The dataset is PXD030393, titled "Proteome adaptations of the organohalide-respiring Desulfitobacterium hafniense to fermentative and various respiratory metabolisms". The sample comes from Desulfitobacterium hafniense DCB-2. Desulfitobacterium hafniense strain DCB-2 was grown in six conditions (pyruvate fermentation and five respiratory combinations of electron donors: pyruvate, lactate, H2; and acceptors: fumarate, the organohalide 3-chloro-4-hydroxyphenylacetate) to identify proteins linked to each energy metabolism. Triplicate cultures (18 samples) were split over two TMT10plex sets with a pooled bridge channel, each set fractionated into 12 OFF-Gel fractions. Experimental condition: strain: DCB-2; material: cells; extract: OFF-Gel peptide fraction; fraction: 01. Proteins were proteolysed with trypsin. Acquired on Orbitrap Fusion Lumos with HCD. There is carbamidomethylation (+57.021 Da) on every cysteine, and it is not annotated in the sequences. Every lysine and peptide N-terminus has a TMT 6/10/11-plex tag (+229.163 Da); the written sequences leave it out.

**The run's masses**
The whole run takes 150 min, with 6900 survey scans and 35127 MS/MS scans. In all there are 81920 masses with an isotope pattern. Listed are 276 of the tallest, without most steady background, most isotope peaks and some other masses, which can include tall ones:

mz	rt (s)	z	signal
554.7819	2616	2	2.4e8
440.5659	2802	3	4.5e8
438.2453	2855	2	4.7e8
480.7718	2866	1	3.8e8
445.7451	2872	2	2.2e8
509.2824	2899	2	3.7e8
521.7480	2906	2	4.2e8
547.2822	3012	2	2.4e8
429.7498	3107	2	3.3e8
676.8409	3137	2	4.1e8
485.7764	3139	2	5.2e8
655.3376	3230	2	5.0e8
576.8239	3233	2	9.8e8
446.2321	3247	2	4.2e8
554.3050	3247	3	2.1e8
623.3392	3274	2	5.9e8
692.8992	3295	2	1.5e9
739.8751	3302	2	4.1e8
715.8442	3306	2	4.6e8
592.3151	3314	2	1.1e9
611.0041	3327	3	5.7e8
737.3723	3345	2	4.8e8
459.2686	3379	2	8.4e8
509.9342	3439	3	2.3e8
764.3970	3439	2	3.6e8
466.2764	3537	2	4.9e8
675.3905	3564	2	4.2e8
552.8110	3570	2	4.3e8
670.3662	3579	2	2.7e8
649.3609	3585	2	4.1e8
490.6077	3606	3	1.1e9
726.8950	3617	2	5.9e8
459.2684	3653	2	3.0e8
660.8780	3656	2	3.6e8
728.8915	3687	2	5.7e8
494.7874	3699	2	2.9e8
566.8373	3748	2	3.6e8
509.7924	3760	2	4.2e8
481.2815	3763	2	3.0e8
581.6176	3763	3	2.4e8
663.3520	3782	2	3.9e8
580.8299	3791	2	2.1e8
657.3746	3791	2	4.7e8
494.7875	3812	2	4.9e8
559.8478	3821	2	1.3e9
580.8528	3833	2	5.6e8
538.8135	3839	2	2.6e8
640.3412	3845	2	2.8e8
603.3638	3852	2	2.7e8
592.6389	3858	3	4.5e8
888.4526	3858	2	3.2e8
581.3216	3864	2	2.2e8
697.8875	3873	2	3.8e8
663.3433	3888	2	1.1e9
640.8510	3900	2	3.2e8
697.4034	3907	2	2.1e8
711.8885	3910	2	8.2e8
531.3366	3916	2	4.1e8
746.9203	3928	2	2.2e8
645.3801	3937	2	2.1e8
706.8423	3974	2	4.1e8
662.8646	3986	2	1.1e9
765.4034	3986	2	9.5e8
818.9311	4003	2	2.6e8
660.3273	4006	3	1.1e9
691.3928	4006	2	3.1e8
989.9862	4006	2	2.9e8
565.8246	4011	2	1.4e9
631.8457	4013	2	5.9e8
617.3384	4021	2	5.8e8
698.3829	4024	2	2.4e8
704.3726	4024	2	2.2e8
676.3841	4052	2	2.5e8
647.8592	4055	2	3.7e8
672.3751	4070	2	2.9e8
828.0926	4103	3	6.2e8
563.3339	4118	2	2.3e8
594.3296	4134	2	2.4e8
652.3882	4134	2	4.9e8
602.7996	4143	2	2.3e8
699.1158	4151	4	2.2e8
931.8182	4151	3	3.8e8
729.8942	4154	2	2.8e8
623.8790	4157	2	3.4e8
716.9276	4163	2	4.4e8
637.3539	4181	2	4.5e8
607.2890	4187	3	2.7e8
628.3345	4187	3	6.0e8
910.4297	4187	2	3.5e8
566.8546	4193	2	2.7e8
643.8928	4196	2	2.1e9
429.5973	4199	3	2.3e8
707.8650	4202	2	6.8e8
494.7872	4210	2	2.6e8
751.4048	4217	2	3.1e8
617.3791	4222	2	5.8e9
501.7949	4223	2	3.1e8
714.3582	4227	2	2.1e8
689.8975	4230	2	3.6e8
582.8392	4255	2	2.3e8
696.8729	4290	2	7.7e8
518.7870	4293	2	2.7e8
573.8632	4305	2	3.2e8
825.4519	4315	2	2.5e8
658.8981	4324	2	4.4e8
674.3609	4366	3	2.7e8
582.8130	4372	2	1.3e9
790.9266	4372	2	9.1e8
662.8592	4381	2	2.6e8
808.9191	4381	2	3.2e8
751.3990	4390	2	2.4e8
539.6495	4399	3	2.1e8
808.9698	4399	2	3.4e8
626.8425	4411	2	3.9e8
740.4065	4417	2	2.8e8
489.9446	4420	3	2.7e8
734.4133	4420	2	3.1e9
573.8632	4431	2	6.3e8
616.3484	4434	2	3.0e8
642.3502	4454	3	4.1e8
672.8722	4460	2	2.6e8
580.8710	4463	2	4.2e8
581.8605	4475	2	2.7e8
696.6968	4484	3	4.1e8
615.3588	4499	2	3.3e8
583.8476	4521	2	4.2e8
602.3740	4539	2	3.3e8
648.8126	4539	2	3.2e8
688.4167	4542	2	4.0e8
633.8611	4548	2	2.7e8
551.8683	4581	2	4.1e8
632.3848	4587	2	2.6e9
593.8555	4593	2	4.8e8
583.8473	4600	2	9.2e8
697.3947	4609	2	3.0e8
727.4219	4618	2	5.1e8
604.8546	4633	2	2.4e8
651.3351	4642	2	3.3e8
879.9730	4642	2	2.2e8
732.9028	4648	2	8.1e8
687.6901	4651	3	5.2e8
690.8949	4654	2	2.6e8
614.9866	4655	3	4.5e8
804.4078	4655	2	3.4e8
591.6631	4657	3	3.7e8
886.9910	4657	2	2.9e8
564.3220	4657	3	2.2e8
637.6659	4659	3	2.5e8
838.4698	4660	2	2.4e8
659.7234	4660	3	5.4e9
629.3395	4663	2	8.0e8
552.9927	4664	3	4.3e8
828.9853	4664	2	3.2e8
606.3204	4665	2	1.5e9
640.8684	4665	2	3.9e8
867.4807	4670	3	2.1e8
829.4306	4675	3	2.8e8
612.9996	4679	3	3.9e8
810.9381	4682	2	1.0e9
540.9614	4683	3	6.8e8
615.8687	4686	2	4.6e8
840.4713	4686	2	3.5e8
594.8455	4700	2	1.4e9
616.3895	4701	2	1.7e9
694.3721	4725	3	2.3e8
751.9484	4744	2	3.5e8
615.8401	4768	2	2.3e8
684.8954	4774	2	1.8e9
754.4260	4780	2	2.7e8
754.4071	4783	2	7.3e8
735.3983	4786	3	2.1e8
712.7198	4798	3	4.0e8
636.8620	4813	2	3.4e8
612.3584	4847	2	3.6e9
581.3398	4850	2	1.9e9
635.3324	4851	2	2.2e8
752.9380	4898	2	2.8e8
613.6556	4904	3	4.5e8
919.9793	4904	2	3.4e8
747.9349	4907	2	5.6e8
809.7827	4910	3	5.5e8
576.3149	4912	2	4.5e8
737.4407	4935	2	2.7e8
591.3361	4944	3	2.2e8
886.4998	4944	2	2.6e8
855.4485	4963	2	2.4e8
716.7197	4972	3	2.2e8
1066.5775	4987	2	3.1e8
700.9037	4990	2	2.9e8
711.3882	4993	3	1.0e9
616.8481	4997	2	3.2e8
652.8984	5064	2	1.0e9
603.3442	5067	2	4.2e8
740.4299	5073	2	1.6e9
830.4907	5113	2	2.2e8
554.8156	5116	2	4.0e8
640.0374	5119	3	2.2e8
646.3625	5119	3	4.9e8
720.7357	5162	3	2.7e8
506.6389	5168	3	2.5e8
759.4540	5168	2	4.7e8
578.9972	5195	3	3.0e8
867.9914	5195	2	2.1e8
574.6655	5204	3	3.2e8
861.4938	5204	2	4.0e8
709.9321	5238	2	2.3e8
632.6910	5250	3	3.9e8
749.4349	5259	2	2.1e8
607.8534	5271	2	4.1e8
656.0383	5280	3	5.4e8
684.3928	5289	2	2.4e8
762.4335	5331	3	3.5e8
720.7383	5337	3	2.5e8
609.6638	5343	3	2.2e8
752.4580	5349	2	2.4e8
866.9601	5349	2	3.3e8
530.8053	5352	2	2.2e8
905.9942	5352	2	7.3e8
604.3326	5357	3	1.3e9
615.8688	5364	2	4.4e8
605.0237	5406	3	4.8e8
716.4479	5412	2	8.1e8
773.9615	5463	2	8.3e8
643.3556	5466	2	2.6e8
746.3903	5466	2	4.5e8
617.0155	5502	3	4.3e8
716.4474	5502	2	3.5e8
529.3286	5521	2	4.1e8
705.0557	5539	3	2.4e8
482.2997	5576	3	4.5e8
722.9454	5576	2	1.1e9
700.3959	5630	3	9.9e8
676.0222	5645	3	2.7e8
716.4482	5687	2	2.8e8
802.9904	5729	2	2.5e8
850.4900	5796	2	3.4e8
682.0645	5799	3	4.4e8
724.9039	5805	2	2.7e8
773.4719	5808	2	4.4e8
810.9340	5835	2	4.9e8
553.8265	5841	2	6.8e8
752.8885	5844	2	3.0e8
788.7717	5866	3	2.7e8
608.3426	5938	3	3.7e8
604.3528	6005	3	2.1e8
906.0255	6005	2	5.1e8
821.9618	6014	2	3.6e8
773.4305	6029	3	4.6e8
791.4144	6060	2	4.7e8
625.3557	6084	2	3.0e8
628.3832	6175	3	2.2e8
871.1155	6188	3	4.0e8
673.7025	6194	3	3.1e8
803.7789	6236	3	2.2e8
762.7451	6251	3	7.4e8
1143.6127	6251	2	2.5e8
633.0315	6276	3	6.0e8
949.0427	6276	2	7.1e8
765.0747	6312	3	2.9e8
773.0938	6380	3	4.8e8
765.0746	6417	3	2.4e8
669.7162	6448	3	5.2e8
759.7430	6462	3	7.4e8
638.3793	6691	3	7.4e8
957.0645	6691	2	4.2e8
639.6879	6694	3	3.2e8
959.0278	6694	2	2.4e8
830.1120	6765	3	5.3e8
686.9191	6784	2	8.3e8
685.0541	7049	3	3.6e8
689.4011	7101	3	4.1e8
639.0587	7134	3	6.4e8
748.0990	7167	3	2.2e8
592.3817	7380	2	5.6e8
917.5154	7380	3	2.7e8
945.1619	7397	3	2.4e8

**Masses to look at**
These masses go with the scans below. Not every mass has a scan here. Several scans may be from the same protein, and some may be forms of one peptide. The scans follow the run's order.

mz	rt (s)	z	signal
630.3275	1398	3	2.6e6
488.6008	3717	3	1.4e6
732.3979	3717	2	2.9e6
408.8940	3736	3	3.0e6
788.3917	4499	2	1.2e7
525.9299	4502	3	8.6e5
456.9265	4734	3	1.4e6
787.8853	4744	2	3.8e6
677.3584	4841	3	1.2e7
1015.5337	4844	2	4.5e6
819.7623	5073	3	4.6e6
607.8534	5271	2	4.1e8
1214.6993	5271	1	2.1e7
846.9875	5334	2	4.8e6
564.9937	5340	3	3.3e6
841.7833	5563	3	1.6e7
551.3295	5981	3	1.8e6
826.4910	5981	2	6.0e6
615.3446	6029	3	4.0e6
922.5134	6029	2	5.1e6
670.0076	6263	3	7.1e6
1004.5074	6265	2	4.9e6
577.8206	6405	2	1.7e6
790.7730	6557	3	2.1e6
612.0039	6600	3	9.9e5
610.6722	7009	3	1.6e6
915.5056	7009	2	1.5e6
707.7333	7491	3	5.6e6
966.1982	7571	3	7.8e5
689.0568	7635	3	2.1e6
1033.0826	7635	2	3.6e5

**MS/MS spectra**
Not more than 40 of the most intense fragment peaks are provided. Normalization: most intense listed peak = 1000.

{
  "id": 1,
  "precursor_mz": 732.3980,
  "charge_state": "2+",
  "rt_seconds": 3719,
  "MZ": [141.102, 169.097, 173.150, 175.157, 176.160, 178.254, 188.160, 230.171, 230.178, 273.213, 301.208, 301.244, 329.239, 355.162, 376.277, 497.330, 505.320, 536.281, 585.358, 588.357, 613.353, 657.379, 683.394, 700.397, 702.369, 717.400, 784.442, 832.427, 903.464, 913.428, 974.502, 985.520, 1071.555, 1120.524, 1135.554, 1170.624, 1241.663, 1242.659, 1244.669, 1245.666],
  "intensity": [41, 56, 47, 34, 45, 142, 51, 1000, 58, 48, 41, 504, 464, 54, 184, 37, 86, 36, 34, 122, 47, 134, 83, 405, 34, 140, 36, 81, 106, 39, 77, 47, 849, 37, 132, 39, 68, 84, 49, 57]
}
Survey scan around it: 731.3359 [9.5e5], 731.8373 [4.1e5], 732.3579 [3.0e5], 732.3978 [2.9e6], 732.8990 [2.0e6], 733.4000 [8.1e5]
What each peak is:
ion	m/z
tag ion	230.171
a1	301.244
b1	329.239
int(PAAD)	355.162
y1	376.277
b3	497.330
y2	505.320
y3-CH4SO	588.357
b5	683.394
precursor-CH4SO++	700.397
y4-CH4SO	717.400
y5-CH4SO	832.427
y6-CH4SO	903.464
y7-CH4SO	974.502
y8-CH4SO	1071.555
y8	1135.554
Call: VPAADEM(ox)EK
Match confidence: 99%
Not ruled out: -
From: GCN5-related N-acetyltransferase (Dhaf_2853, B8FXF7)

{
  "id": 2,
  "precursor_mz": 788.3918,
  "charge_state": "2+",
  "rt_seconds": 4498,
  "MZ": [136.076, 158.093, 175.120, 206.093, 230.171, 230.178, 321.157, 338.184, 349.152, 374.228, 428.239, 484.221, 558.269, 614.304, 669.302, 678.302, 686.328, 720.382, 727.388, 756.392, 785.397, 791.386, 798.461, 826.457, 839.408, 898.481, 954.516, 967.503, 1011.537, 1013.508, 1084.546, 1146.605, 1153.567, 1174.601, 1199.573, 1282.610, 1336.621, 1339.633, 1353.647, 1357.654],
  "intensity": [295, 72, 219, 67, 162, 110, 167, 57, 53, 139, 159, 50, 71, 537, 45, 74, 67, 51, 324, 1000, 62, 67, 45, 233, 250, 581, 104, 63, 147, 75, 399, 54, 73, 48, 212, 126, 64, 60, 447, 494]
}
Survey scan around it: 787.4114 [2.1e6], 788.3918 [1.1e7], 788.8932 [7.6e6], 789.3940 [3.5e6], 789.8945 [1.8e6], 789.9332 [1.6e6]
What each peak is:
ion	m/z
imm Y	136.076
y1-NH3	158.093
y1	175.120
tag ion	230.171
y2-NH3	321.157
y2	338.184
int(QGY)	349.152
b2-CH4SO	428.239
y3-NH3	484.221
y4	558.269
b4-CH4SO	614.304
y5-NH3	669.302
b4	678.302
y5	686.328
b5-CH4SO	727.388
precursor-CH4SO++	756.392
y6	785.397
b5	791.386
b6-CH4SO	826.457
y7	898.481
b7-CH4SO	954.516
b8-CH4SO	1011.537
y8	1013.508
y9	1084.546
b9-CH4SO	1174.601
y10	1199.573
Call: M(ox)DADLVQGYYR
Match confidence: 99%
Not ruled out: -
From: FMN-binding domain protein (Dhaf_0738, B8FW16)

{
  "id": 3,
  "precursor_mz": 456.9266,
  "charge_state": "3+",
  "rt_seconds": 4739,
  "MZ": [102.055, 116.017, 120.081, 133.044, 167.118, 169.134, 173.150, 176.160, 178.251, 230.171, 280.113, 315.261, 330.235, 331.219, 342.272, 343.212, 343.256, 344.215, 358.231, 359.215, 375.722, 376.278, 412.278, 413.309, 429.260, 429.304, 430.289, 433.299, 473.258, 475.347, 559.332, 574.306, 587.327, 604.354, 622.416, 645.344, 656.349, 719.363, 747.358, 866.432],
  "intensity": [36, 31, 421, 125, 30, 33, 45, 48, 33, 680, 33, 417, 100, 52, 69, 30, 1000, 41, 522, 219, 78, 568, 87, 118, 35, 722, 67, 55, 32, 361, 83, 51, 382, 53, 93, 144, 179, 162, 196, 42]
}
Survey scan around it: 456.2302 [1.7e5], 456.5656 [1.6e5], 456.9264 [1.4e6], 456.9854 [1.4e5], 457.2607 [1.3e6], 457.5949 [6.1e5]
What each peak is:
ion	m/z
imm E	102.055
imm F	120.081
imm C(cam)	133.044
tag ion	230.171
a1	331.219
b1	359.215
y1	376.278
a2	430.289
y2	475.347
a3	559.332
b3	587.327
y3	622.416
a4	719.363
b4	747.358
Call: EVECFVK
Match confidence: 99%
Not ruled out: -
From: Small ribosomal subunit protein uS11 (rpsK, B8G1Z2)

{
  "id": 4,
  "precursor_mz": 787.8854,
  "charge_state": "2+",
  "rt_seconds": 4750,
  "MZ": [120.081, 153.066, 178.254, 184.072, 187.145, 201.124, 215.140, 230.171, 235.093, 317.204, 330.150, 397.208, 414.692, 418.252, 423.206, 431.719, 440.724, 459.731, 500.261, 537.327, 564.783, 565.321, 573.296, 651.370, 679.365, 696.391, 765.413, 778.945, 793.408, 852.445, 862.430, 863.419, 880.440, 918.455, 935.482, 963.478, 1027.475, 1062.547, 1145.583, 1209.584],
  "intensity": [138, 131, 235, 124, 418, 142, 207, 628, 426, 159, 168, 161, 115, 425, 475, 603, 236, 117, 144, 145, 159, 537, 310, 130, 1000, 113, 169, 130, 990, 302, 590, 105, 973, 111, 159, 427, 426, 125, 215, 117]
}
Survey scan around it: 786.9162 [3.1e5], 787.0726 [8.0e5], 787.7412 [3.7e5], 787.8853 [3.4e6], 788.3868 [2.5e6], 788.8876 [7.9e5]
What each peak is:
ion	m/z
imm F	120.081
int(TI-CO)	187.145
int(VT)	201.124
int(TI)	215.140
tag ion	230.171
y2	235.093
b1	317.204
b2	418.252
a3	537.327
b3	565.321
a4	651.370
b4	679.365
a5	765.413
b5	793.408
a6	852.445
b6-H2O	862.430
b6-NH3	863.419
b6	880.440
b7-CH4SO	963.478
b7	1027.475
b8-CH4SO	1062.547
b9-H2O	1209.584
Call: STFNNSM(ox)VTITD
Match confidence: 99%
Not ruled out: -
From: Small ribosomal subunit protein uS11 (rpsK, B8G1Z2)

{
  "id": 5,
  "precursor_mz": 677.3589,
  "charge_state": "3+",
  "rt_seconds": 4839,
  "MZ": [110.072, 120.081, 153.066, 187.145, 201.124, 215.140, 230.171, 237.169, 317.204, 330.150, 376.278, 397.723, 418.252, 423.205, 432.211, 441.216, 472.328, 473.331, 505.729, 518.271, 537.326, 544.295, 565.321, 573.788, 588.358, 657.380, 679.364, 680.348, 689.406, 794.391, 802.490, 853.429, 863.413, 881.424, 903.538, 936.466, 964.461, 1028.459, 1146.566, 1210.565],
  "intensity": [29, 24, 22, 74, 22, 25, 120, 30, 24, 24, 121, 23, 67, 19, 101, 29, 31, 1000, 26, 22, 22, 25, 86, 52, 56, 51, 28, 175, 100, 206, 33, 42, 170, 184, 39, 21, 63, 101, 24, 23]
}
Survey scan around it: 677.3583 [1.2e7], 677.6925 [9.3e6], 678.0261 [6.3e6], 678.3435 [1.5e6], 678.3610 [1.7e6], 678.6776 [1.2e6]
Against scan 4, this peptide measures about 455.30 Da heavier. Shared peaks include that scan's b1, b2 and b3.
What each peak is:
ion	m/z
imm F	120.081
int(TI-CO)	187.145
int(VT)	201.124
int(TI)	215.140
tag ion	230.171
y2++	237.169
b1	317.204
y1	376.278
b2	418.252
y2	473.331
a3	537.326
b3	565.321
y3	588.358
b4	680.348
y4	689.406
b5	794.391
y5	802.490
a6	853.429
b6-H2O	863.413
b6	881.424
y6	903.538
b7-CH4SO	964.461
b7	1028.459
b9-H2O	1210.565
Call: STFN(deam)NSM(ox)VTITDPK
Match confidence: 70%
Not ruled out: STFNN(deam)SM(ox)VTITDPK (confidence 30%)
From: Small ribosomal subunit protein uS11 (rpsK, B8G1Z2)

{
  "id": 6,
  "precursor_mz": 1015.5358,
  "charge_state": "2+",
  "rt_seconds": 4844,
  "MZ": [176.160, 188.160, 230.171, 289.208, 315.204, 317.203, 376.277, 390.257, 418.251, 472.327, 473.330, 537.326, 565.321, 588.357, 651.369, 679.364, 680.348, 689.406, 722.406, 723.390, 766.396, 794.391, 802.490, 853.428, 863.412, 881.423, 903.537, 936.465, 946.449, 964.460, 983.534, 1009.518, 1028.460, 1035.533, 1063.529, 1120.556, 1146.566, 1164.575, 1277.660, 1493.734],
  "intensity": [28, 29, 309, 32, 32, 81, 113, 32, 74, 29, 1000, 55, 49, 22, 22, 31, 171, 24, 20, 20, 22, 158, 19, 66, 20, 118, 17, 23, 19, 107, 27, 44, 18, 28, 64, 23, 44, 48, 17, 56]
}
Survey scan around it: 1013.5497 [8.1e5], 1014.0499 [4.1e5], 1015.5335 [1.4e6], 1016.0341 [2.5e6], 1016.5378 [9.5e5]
Against scan 4, this peptide measures about 455.30 Da heavier. Shared peaks include scan 4's b1, b2 and b3.
What each peak is:
ion	m/z
tag ion	230.171
a1	289.208
b1	317.203
y1	376.277
a2	390.257
b2	418.251
y2	473.330
a3	537.326
b3	565.321
y3	588.357
b4	680.348
y4	689.406
a5	766.396
b5	794.391
y5	802.490
a6	853.428
b6-H2O	863.412
b6	881.423
y6	903.537
b7-CH4SO	964.460
precursor-CH4SO++	983.534
b7	1028.460
b8-CH4SO	1063.529
b9-CH4SO	1164.575
b10-CH4SO	1277.660
b12-CH4SO	1493.734
Call: STFN(deam)NSM(ox)VTITDPK
Match confidence: 65%
Not ruled out: STFNN(deam)SM(ox)VTITDPK (confidence 30%)
From: Small ribosomal subunit protein uS11 (rpsK, B8G1Z2)

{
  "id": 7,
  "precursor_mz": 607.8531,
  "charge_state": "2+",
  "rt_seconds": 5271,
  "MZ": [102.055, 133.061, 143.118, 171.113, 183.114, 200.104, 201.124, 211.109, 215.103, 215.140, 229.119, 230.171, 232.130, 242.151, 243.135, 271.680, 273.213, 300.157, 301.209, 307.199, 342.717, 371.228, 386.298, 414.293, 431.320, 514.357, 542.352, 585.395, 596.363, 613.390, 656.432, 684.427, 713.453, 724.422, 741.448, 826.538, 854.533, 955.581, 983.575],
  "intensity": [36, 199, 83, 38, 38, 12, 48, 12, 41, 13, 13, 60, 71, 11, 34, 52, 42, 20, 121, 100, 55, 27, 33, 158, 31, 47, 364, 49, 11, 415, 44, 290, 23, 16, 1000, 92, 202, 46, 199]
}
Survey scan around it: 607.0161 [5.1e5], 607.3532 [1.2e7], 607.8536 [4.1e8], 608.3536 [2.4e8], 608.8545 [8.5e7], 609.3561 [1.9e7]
What each peak is:
ion	m/z
imm E	102.055
y1	133.061
int(GL-CO)	143.118
int(GL)	171.113
int(QA)	200.104
int(EV-CO)	201.124
int(EV-H2O)	211.109
y2-NH3	215.103
int(LE-CO)	215.140
int(EV)	229.119
tag ion	230.171
y2	232.130
int(LQ)	242.151
int(LE)	243.135
a1	273.213
int(GLE)	300.157
b1	301.209
a2	386.298
b2	414.293
a3	514.357
b3	542.352
a4	585.395
b4-NH3	596.363
b4	613.390
a5	656.432
b5	684.427
a6	713.453
b6-NH3	724.422
b6	741.448
a7	826.538
b7	854.533
a8	955.581
b8	983.575
Call: ALQAAGLEVN
Match confidence: 99%
Not ruled out: -
From: Small ribosomal subunit protein uS11 (rpsK, B8G1Z2)

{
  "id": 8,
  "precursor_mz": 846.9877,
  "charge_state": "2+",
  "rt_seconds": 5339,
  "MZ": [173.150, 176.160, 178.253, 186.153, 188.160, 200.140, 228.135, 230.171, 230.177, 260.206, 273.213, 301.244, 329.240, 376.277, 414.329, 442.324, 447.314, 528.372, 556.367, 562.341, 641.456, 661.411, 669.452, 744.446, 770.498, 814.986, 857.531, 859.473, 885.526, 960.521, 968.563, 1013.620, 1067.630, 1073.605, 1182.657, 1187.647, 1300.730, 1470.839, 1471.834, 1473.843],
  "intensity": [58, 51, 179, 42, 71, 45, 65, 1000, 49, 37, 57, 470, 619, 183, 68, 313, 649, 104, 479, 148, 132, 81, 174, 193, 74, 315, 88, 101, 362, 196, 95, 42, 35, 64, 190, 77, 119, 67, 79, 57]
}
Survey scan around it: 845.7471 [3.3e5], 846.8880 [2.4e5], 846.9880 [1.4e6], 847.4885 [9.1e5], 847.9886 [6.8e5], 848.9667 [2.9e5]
What each peak is:
ion	m/z
int(IN-CO)	200.140
int(IN)	228.135
tag ion	230.171
a1	301.244
b1	329.240
y1	376.277
a2	414.329
b2	442.324
y2	447.314
a3	528.372
b3	556.367
y3	562.341
a4	641.456
y4	661.411
b4	669.452
y5-CH4SO	744.446
b5	770.498
precursor-CH4SO++	814.986
a6	857.531
y6-CH4SO	859.473
b6	885.526
y7-CH4SO	960.521
b7-CH4SO	968.563
b8-CH4SO	1067.630
y8-CH4SO	1073.605
b9-CH4SO	1182.657
y9-CH4SO	1187.647
y10-CH4SO	1300.730
Call: VINITDM(ox)VDAK
Match confidence: 99%
Not ruled out: -
From: Transport permease protein (Dhaf_4466, B8FVR7)

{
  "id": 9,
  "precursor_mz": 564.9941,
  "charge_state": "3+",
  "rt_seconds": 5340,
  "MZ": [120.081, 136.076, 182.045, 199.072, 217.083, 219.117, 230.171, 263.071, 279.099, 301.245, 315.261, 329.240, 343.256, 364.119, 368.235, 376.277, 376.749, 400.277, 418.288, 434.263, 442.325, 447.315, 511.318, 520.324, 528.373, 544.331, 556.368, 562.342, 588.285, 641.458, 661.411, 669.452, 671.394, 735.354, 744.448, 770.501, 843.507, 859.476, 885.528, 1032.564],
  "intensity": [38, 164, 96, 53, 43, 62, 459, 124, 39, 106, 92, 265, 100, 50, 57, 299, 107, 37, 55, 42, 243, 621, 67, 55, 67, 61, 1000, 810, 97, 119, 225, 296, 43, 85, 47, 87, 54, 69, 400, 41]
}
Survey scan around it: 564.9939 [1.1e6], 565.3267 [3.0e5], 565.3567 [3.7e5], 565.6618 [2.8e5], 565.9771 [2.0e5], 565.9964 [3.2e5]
Same neutral mass as scan 8, in a different charge state and at about the same time. The peaks in common include that scan's b3, b4, b5, b6, y1, y2, y3 and y4.
What each peak is:
ion	m/z
int(TD-H2O)	199.072
int(TD)	217.083
tag ion	230.171
int(DM(ox))	263.071
a1	301.245
b1	329.240
int(TDM(ox))	364.119
y1	376.277
b2	442.325
y2	447.315
a3	528.373
y3-H2O	544.331
b3	556.368
y3	562.342
a4	641.458
y4	661.411
b4	669.452
y5-CH4SO	744.448
b5	770.501
y6-CH4SO	859.476
b6	885.528
b7	1032.564
Call: VINITDM(ox)VDAK
Match confidence: 99%
Not ruled out: -
From: Transport permease protein (Dhaf_4466, B8FVR7)

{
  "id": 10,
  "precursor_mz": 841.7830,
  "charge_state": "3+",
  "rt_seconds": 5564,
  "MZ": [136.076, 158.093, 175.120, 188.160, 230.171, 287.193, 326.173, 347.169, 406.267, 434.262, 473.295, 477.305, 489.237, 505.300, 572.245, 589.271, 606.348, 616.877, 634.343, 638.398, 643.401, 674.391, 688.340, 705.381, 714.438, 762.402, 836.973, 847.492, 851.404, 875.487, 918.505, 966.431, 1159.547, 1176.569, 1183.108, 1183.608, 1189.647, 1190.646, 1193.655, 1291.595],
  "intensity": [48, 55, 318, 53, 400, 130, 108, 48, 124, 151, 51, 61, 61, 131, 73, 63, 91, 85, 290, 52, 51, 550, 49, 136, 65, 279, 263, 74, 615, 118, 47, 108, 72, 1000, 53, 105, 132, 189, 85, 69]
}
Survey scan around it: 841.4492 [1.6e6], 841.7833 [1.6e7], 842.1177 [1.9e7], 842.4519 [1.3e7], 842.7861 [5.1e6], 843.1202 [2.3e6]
What each peak is:
ion	m/z
imm Y	136.076
y1-NH3	158.093
y1	175.120
tag ion	230.171
b1	287.193
int(DPI)	326.173
y3	347.169
a2	406.267
b2	434.262
int(KD)	473.295
a3	477.305
int(PIDY)	489.237
b3	505.300
y5-NH3	572.245
y5	589.271
a4	606.348
b8++	616.877
b4	634.343
int(GIKD)	643.401
b9++	674.391
y6	688.340
b5	705.381
b6	762.402
b12++	836.973
a7	847.492
y7	851.404
b7	875.487
b13++	918.505
y8	966.431
y10-NH3	1159.547
y10	1176.569
y11	1291.595
Call: GFAEAGIKDPIDYVNQGDR
Match confidence: 99%
Not ruled out: -
From: 7-cyano-7-deazaguanine synthase (queC, B8G1I4) (or a close relative)

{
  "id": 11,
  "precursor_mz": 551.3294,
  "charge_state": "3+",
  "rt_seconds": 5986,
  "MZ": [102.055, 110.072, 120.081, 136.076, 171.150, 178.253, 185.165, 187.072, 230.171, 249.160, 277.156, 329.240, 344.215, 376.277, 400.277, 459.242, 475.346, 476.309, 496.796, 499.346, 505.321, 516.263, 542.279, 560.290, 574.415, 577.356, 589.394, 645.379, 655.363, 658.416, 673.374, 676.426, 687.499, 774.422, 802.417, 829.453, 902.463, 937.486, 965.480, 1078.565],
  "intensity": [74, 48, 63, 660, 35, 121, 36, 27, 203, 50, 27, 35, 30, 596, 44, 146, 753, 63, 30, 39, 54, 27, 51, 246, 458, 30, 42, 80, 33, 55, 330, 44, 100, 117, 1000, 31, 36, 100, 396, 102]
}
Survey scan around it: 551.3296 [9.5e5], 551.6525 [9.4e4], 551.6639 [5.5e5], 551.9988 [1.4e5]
What each peak is:
ion	m/z
imm E	102.055
imm Y	136.076
tag ion	230.171
int(YL-CO)	249.160
int(YL)	277.156
b1	344.215
y1	376.277
b2	459.242
y2	475.346
b3-H2O	542.279
b3	560.290
y3	574.415
a4	645.379
b4-H2O	655.363
b4	673.374
y4	687.499
a5	774.422
b5	802.417
a6	937.486
b6	965.480
b7	1078.565
Call: NDTLEYLVVK
Match confidence: 99%
Not ruled out: -
From: Transport permease protein (Dhaf_4466, B8FVR7)

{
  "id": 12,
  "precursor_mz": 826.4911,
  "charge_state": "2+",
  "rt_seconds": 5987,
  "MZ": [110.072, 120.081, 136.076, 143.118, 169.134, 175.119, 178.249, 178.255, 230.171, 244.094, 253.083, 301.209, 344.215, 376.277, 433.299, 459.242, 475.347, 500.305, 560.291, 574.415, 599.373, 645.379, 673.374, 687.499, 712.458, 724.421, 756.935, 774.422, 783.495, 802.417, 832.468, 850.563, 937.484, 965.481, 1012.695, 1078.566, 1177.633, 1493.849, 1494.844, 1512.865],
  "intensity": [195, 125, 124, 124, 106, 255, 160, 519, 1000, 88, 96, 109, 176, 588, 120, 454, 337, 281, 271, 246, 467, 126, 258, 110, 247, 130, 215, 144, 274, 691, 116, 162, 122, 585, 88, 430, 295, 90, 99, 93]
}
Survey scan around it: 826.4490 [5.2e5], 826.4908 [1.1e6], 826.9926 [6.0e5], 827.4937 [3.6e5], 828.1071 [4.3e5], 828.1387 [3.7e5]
Same neutral mass as scan 11, at another charge and at about the same time. Shared peaks include that scan's b4, b5, b6, b7, y1, y2, y3 and y4.
What each peak is:
ion	m/z
imm Y	136.076
tag ion	230.171
b1	344.215
y1	376.277
b2	459.242
y2	475.347
b3	560.291
y3	574.415
a4	645.379
b4	673.374
y4	687.499
a5	774.422
b5	802.417
y5	850.563
a6	937.484
b6	965.481
b7	1078.566
b8	1177.633
Call: NDTLEYLVVK
Match confidence: 99%
Not ruled out: -
From: Transport permease protein (Dhaf_4466, B8FVR7)

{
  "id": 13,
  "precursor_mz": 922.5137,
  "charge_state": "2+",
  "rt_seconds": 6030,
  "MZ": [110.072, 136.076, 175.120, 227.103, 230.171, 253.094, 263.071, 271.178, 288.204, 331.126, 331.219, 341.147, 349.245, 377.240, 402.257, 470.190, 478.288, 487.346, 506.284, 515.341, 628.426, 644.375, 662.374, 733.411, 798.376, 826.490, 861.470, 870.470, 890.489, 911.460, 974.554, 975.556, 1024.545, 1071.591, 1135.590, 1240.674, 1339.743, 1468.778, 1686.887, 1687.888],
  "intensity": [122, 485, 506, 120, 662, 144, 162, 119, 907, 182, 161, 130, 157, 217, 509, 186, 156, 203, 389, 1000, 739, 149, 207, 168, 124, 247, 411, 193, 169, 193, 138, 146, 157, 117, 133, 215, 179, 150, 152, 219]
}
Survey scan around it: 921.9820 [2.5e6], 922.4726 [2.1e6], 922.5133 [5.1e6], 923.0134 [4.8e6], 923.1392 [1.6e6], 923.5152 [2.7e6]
What each peak is:
ion	m/z
y1	175.120
tag ion	230.171
y2-NH3	271.178
y2	288.204
int(PEN)	341.147
a1	349.245
b1	377.240
int(PENE)	470.190
a2	478.288
b2	506.284
y5	644.375
b4	662.374
b5	733.411
b6	861.470
y7	870.470
b7	974.554
b7 isotope	975.556
Call: FEVGAQIPENELLR
Match confidence: 99%
Not ruled out: -
From: Transport permease protein (Dhaf_4466, B8FVR7)
Apparently also in the isolation window: TAIIM(ox)DSTGYLTNDIIEEHDIR, charge 3, m/z 922.47; its peaks: b2 402.257, b3 515.341, b4 628.426, y6 798.376, b6 890.489, y7 911.460, y8 1024.545, b9 1135.590

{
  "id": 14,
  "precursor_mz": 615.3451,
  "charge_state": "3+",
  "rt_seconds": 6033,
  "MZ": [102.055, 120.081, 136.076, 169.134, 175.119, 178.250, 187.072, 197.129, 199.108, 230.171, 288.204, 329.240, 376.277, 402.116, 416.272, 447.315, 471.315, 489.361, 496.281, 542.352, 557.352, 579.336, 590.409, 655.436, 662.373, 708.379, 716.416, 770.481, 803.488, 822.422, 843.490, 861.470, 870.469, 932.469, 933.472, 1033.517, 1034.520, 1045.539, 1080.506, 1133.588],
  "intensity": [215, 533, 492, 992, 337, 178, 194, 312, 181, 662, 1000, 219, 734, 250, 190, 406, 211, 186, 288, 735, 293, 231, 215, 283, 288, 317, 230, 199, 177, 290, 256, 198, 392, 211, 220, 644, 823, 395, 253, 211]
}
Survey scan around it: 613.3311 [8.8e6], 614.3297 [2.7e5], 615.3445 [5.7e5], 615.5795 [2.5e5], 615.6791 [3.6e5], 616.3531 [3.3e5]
Same neutral mass as scan 13, in a different charge state and at about the same time. Recurring here: scan 13's b4, b6, y1, y2 and y7.
What each peak is:
ion	m/z
imm E	102.055
imm F	120.081
y1	175.119
tag ion	230.171
y2	288.204
b4	662.373
b6	861.470
y7	870.469
Call: FEVGAQIPENELLR
Match confidence: 90%
Not ruled out: -
From: Transport permease protein (Dhaf_4466, B8FVR7)

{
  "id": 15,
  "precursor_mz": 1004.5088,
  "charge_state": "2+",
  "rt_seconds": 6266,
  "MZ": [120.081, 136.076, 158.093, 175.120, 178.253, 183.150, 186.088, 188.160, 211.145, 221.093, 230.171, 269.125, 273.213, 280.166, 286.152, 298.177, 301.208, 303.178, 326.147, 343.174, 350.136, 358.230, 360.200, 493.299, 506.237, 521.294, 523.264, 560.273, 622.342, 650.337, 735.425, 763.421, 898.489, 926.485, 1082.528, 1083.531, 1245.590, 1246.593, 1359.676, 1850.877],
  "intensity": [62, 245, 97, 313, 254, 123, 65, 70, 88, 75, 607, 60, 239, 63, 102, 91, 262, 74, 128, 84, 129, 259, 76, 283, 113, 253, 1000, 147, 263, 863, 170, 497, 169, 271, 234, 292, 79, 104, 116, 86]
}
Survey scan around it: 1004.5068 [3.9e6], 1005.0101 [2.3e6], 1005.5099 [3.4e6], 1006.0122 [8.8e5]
What each peak is:
ion	m/z
imm F	120.081
imm Y	136.076
y1-NH3	158.093
y1	175.120
int(PL-CO)	183.150
int(GQ)	186.088
int(PL)	211.145
int(GY)	221.093
tag ion	230.171
a1	273.213
int(PLS-H2O)	280.166
y2-NH3	286.152
int(PLS)	298.177
b1	301.208
y2	303.178
y3-NH3	343.174
int(GYE)	350.136
b2	358.230
y3	360.200
a3	493.299
y4-NH3	506.237
b3	521.294
y4	523.264
int(PLSFD)	560.273
a4	622.342
b4	650.337
a5	735.425
b5	763.421
a6	898.489
b6	926.485
y9	1082.528
y9 isotope	1083.531
y10	1245.590
y10 isotope	1246.593
Call: AGYELYPLSFDYGQR
Match confidence: 99%
Not ruled out: -
From: 7-cyano-7-deazaguanine synthase (queC, B8G1I4) (or a close relative)

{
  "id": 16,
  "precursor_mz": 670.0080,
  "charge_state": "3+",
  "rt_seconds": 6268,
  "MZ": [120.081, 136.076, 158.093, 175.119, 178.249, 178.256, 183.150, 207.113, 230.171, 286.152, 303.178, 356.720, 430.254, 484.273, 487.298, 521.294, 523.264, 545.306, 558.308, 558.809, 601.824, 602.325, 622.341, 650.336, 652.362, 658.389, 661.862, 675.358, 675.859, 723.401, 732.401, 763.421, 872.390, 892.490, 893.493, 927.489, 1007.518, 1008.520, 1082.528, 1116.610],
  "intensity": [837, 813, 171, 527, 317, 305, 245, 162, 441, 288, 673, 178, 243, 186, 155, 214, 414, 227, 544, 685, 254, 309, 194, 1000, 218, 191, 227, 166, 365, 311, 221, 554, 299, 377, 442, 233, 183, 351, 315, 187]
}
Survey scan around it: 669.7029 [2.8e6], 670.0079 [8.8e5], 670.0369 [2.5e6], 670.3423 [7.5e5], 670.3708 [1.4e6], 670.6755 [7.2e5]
Same neutral mass as scan 15, in a different charge state and at about the same time. The peaks in common include that scan's b3, b4, b5, y1, y2, y4 and y9.
What each peak is:
ion	m/z
imm F	120.081
imm Y	136.076
y1-NH3	158.093
y1	175.119
tag ion	230.171
y2-NH3	286.152
y2	303.178
b3	521.294
y4	523.264
a4	622.341
b4	650.336
b5	763.421
y7	872.390
y9	1082.528
Call: AGYELYPLSFDYGQR
Match confidence: 99%
Not ruled out: -
From: 7-cyano-7-deazaguanine synthase (queC, B8G1I4) (or a close relative)
Apparently also in the isolation window: DRPAAFLDSFLIEQR, charge 3, m/z 669.70; its peaks: y4 545.306, y5 658.389, y7 892.490, y8 1007.518

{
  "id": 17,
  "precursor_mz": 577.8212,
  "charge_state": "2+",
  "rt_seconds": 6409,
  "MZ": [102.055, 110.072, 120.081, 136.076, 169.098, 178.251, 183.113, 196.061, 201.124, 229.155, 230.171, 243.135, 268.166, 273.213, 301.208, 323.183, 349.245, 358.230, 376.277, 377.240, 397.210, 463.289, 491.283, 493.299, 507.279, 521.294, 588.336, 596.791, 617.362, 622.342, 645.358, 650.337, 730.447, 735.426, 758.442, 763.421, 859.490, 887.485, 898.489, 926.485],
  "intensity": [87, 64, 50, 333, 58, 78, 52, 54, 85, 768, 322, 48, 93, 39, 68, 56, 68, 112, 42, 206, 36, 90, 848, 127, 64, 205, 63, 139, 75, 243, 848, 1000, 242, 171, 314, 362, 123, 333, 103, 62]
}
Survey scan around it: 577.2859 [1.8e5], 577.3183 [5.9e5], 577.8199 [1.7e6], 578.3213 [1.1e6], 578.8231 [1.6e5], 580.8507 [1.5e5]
Against scan 16, the neutral mass is about 853.37 Da lighter. Recurring here: scan 16's b3, b4 and b5. Moved by the same mass: that scan's y9 to 229.155 (y2 here).
What each peak is:
ion	m/z
imm E	102.055
imm Y	136.076
y2	229.155
tag ion	230.171
a1	273.213
b1	301.208
b2	358.230
a3	493.299
b3	521.294
a4	622.342
b4	650.337
a5	735.426
b5	763.421
a6	898.489
b6	926.485
Call: AGYELYPL
Match confidence: 99%
Not ruled out: -
From: 7-cyano-7-deazaguanine synthase (queC, B8G1I4) (or a close relative)

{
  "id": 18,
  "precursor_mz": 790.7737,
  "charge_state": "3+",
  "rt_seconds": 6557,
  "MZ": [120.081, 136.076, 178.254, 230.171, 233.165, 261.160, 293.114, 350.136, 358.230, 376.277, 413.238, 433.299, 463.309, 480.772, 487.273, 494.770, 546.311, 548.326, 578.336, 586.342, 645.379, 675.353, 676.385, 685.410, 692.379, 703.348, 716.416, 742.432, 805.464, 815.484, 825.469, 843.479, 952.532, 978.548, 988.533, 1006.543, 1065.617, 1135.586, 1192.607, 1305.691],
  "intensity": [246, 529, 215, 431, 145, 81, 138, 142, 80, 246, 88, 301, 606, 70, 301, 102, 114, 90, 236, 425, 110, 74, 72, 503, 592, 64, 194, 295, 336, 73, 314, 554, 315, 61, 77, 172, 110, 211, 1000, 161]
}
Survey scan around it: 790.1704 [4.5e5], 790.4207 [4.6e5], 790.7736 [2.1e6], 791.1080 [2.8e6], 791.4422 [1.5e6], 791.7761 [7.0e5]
What each peak is:
ion	m/z
imm F	120.081
imm Y	136.076
tag ion	230.171
int(LF-CO)	233.165
int(LF)	261.160
int(YE)	293.114
int(YEG)	350.136
b1	358.230
y1	376.277
int(EGIL)	413.238
y2	463.309
b2	487.273
y3	578.336
b3	586.342
y4-NH3	675.353
b4	685.410
y4	692.379
b5	742.432
y5	805.464
a6	815.484
b6-H2O	825.469
b6	843.479
y6	952.532
a7	978.548
b7-H2O	988.533
b7	1006.543
y7	1065.617
b8	1135.586
b9	1192.607
b10	1305.691
Call: QEVVGTYEGILFINDSK
Match confidence: 99%
Not ruled out: -
From: UDP-N-acetylmuramoylalanine--D-glutamate ligase (murD, B8FT58)

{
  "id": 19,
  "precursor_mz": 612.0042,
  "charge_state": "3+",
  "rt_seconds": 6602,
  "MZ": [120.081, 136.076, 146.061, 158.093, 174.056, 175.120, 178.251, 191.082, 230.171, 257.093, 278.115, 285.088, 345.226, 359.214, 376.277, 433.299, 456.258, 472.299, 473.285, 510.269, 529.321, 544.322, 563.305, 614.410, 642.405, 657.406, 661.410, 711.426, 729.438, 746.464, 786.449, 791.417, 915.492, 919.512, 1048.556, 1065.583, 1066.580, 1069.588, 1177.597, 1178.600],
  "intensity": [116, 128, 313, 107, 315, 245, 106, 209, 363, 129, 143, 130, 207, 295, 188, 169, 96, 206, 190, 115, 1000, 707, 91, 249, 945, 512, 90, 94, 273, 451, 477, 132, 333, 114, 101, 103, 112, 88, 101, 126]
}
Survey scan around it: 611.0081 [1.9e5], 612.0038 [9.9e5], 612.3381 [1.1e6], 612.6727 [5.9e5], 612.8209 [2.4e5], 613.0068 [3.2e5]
What each peak is:
ion	m/z
y1-NH3	158.093
y1	175.120
tag ion	230.171
int(SW(kyn))	278.115
y3	345.226
b1	359.214
y4-NH3	456.258
b2	472.299
y4	473.285
b3	529.321
y5	544.322
a4	614.410
b4	642.405
y6	657.406
b5-H2O	711.426
b5	729.438
y7	786.449
y8	915.492
b6	919.512
b7	1048.556
b8	1177.597
b8 isotope	1178.600
Call: ELGLSW(kyn)EEIAQGLR
Match confidence: 90%
Not ruled out: -
From: UDP-N-acetylmuramoylalanine--D-glutamate ligase (murD, B8FT58)

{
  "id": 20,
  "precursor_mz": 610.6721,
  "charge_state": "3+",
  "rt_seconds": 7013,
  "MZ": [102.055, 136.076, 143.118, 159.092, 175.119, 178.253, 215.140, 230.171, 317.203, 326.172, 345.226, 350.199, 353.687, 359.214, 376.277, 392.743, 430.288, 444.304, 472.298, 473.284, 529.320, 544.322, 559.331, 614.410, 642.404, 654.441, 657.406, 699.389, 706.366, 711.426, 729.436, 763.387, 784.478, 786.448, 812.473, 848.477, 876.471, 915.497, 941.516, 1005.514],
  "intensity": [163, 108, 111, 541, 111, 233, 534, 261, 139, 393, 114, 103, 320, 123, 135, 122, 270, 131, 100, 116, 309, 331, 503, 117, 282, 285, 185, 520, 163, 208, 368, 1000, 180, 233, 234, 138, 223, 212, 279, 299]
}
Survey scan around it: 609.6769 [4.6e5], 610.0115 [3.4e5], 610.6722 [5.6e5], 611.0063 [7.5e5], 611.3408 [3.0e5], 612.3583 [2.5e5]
Against scan 19, the neutral mass is about 4.00 Da lighter. Shared peaks include that scan's b4, b5, y1, y3, y4, y5, y6 and y7.
What each peak is:
ion	m/z
imm E	102.055
imm W	159.092
y1	175.119
tag ion	230.171
y3	345.226
b1	359.214
a2	444.304
b2	472.298
y4	473.284
b3	529.320
y5	544.322
a4	614.410
b4	642.404
y6	657.406
b5-H2O	711.426
b5	729.436
y7	786.448
Call: ELGLSWEEIAQGLR
Match confidence: 99%
Not ruled out: -
From: UDP-N-acetylmuramoylalanine--D-glutamate ligase (murD, B8FT58)

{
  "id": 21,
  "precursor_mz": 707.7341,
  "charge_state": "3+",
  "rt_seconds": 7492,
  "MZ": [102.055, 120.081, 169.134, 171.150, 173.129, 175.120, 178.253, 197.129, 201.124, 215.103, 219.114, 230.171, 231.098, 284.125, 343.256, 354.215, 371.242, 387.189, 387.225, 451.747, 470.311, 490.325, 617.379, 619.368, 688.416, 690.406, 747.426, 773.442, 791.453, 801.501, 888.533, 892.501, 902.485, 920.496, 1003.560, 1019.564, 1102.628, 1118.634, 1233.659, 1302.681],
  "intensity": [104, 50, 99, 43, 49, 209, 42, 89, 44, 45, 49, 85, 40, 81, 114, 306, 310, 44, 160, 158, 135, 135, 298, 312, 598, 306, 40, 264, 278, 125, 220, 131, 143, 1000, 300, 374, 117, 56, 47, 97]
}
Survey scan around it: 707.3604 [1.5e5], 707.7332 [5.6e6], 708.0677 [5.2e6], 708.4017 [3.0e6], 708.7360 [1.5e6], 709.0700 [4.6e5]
What each peak is:
ion	m/z
imm E	102.055
imm F	120.081
int(VP-CO)	169.134
int(SI-CO)	173.129
y1	175.120
int(VP)	197.129
int(SI)	201.124
int(VD)	215.103
int(AF)	219.114
tag ion	230.171
int(TE)	231.098
b1	343.256
y3-NH3	354.215
y3	371.242
int(DSIA)	387.189
y4	470.311
b2	490.325
y5	617.379
b3	619.368
y6	688.416
b4	690.406
b5-H2O	773.442
b5	791.453
y7	801.501
y8	888.533
a6	892.501
b6-H2O	902.485
b6	920.496
y9	1003.560
b7	1019.564
y10	1102.628
b8	1118.634
b9	1233.659
b10-H2O	1302.681
Call: LFEATEVVDSIAFVPVR
Match confidence: 99%
Not ruled out: -
From: Transcriptional regulator, Crp/Fnr family (Dhaf_1507, B8FP34)

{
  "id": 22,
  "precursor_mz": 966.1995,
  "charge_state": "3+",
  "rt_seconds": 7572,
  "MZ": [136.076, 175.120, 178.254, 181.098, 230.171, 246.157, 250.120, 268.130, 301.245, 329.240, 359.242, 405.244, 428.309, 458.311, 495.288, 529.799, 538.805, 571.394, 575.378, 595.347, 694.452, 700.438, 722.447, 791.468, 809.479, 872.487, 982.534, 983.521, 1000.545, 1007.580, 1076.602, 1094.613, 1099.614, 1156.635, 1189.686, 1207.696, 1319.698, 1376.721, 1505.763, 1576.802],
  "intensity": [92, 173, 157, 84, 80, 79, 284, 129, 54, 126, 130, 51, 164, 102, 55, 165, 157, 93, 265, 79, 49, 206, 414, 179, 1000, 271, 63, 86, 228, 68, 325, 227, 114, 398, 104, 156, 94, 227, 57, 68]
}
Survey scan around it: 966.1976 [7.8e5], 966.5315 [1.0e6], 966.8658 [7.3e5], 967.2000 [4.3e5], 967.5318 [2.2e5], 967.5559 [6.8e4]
What each peak is:
ion	m/z
imm Y	136.076
y1	175.120
tag ion	230.171
y2	246.157
a1	301.245
b1	329.240
y3	359.242
b2	428.309
y4	458.311
y5	571.394
b3	575.378
a4	694.452
y6	700.438
b4	722.447
b5-H2O	791.468
b5	809.479
y8	872.487
y9-H2O	982.534
y9-NH3	983.521
y9	1000.545
b7	1007.580
b8-H2O	1076.602
b8	1094.613
y10	1099.614
y11	1156.635
b9-H2O	1189.686
b9	1207.696
y12	1319.698
y13	1376.721
y14	1505.763
y15	1576.802
Call: VVFFSPTSLLAEGYGVQGDEIVLAR
Match confidence: 99%
Not ruled out: -
From: UDP-N-acetylmuramoylalanine--D-glutamate ligase (murD, B8FT58)

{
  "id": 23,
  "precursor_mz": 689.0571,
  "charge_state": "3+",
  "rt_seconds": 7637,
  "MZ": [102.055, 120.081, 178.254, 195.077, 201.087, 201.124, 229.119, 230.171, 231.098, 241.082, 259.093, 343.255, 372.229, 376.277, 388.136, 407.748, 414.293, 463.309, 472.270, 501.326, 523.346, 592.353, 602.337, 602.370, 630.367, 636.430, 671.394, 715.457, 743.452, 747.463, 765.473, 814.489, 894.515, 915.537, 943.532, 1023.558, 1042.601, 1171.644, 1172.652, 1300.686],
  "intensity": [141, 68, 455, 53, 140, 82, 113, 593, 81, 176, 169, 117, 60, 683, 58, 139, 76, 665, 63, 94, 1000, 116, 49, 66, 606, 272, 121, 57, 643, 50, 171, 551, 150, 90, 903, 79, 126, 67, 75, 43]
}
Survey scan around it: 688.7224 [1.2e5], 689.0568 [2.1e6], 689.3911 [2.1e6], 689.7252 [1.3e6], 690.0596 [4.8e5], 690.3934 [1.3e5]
What each peak is:
ion	m/z
imm E	102.055
imm F	120.081
int(AE)	201.087
int(EV-CO)	201.124
int(EV)	229.119
tag ion	230.171
int(EE-CO)	231.098
int(EE-H2O)	241.082
int(EE)	259.093
b1	343.255
y1	376.277
int(EEE)	388.136
b2	414.293
b3	501.326
y2	523.346
a4	602.370
b4	630.367
y3	636.430
a5	715.457
b5	743.452
y4-H2O	747.463
y4	765.473
b6	814.489
y5	894.515
a7	915.537
b7	943.532
y6	1023.558
b8	1042.601
b9	1171.644
b9 isotope	1172.652
b10	1300.686
Call: LASELAEVEEEIFK
Match confidence: 99%
Not ruled out: -
From: tRNA (guanine-N(1)-)-methyltransferase C-terminal domain-containing protein (Dhaf_3756, B8FRL2)

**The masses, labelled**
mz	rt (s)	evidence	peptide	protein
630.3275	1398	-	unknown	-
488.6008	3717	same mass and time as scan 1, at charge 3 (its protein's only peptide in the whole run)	VPAADEM(ox)EK	GCN5-related N-acetyltransferase (B8FXF7) (rests on one peptide)
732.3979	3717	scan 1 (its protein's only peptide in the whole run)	VPAADEM(ox)EK	GCN5-related N-acetyltransferase (B8FXF7) (rests on one peptide)
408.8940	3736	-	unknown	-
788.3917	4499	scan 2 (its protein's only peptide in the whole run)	M(ox)DADLVQGYYR	FMN-binding domain protein (B8FW16) (rests on one peptide)
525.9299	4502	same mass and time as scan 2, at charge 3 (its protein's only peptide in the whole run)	M(ox)DADLVQGYYR	FMN-binding domain protein (B8FW16) (rests on one peptide)
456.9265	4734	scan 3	EVECFVK	rpsK
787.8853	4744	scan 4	STFNNSM(ox)VTITD	rpsK
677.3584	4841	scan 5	STFN(deam)NSM(ox)VTITDPK (site uncertain)	rpsK
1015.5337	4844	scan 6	STFN(deam)NSM(ox)VTITDPK (site uncertain)	rpsK
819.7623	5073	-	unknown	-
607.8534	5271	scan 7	ALQAAGLEVN	rpsK
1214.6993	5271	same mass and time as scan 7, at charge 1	ALQAAGLEVN	rpsK
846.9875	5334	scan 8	VINITDM(ox)VDAK	Transport permease protein (B8FVR7)
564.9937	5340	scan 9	VINITDM(ox)VDAK	Transport permease protein (B8FVR7)
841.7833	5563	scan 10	GFAEAGIKDPIDYVNQGDR	queC (or a close relative)
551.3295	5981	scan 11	NDTLEYLVVK	Transport permease protein (B8FVR7)
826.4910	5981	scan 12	NDTLEYLVVK	Transport permease protein (B8FVR7)
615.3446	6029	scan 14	FEVGAQIPENELLR	Transport permease protein (B8FVR7)
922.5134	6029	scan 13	FEVGAQIPENELLR	Transport permease protein (B8FVR7)
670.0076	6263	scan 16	AGYELYPLSFDYGQR	queC (or a close relative)
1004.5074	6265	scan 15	AGYELYPLSFDYGQR	queC (or a close relative)
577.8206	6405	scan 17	AGYELYPL	queC (or a close relative)
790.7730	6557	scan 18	QEVVGTYEGILFINDSK	murD
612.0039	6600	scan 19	ELGLSW(kyn)EEIAQGLR	murD
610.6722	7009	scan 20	ELGLSWEEIAQGLR	murD
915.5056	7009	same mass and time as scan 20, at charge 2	ELGLSWEEIAQGLR	murD
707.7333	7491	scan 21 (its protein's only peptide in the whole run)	LFEATEVVDSIAFVPVR	Transcriptional regulator, Crp/Fnr family (B8FP34) (rests on one peptide)
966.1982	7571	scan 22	VVFFSPTSLLAEGYGVQGDEIVLAR	murD
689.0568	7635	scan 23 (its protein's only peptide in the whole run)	LASELAEVEEEIFK	tRNA (guanine-N(1)-)-methyltransferase C-terminal domain-containing protein (B8FRL2) (rests on one peptide)
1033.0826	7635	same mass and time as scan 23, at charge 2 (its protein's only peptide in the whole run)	LASELAEVEEEIFK	tRNA (guanine-N(1)-)-methyltransferase C-terminal domain-containing protein (B8FRL2) (rests on one peptide)

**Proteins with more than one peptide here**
- Scans 3, 4, 5, 6 and 7: 4 peptides of Small ribosomal subunit protein uS11 (rpsK, B8G1Z2). These scans cover residues 25-38, 81-87 and 99-108 of its 129 residues.
- Scans 8, 9, 11, 12, 13 and 14: 3 peptides of Transport permease protein (Dhaf_4466, B8FVR7). These scans cover residues 29-39, 59-68 and 152-165 of its 478 residues.
- Scans 10, 15, 16 and 17: 3 peptides of 7-cyano-7-deazaguanine synthase (queC, B8G1I4). These scans cover residues 24-38 and 206-224 of its 233 residues. Each could also come from a close relative.
- Scans 18, 19, 20 and 22: 3 peptides of UDP-N-acetylmuramoylalanine--D-glutamate ligase (murD, B8FT58). These scans cover residues 235-259, 292-305 and 314-330 of its 454 residues.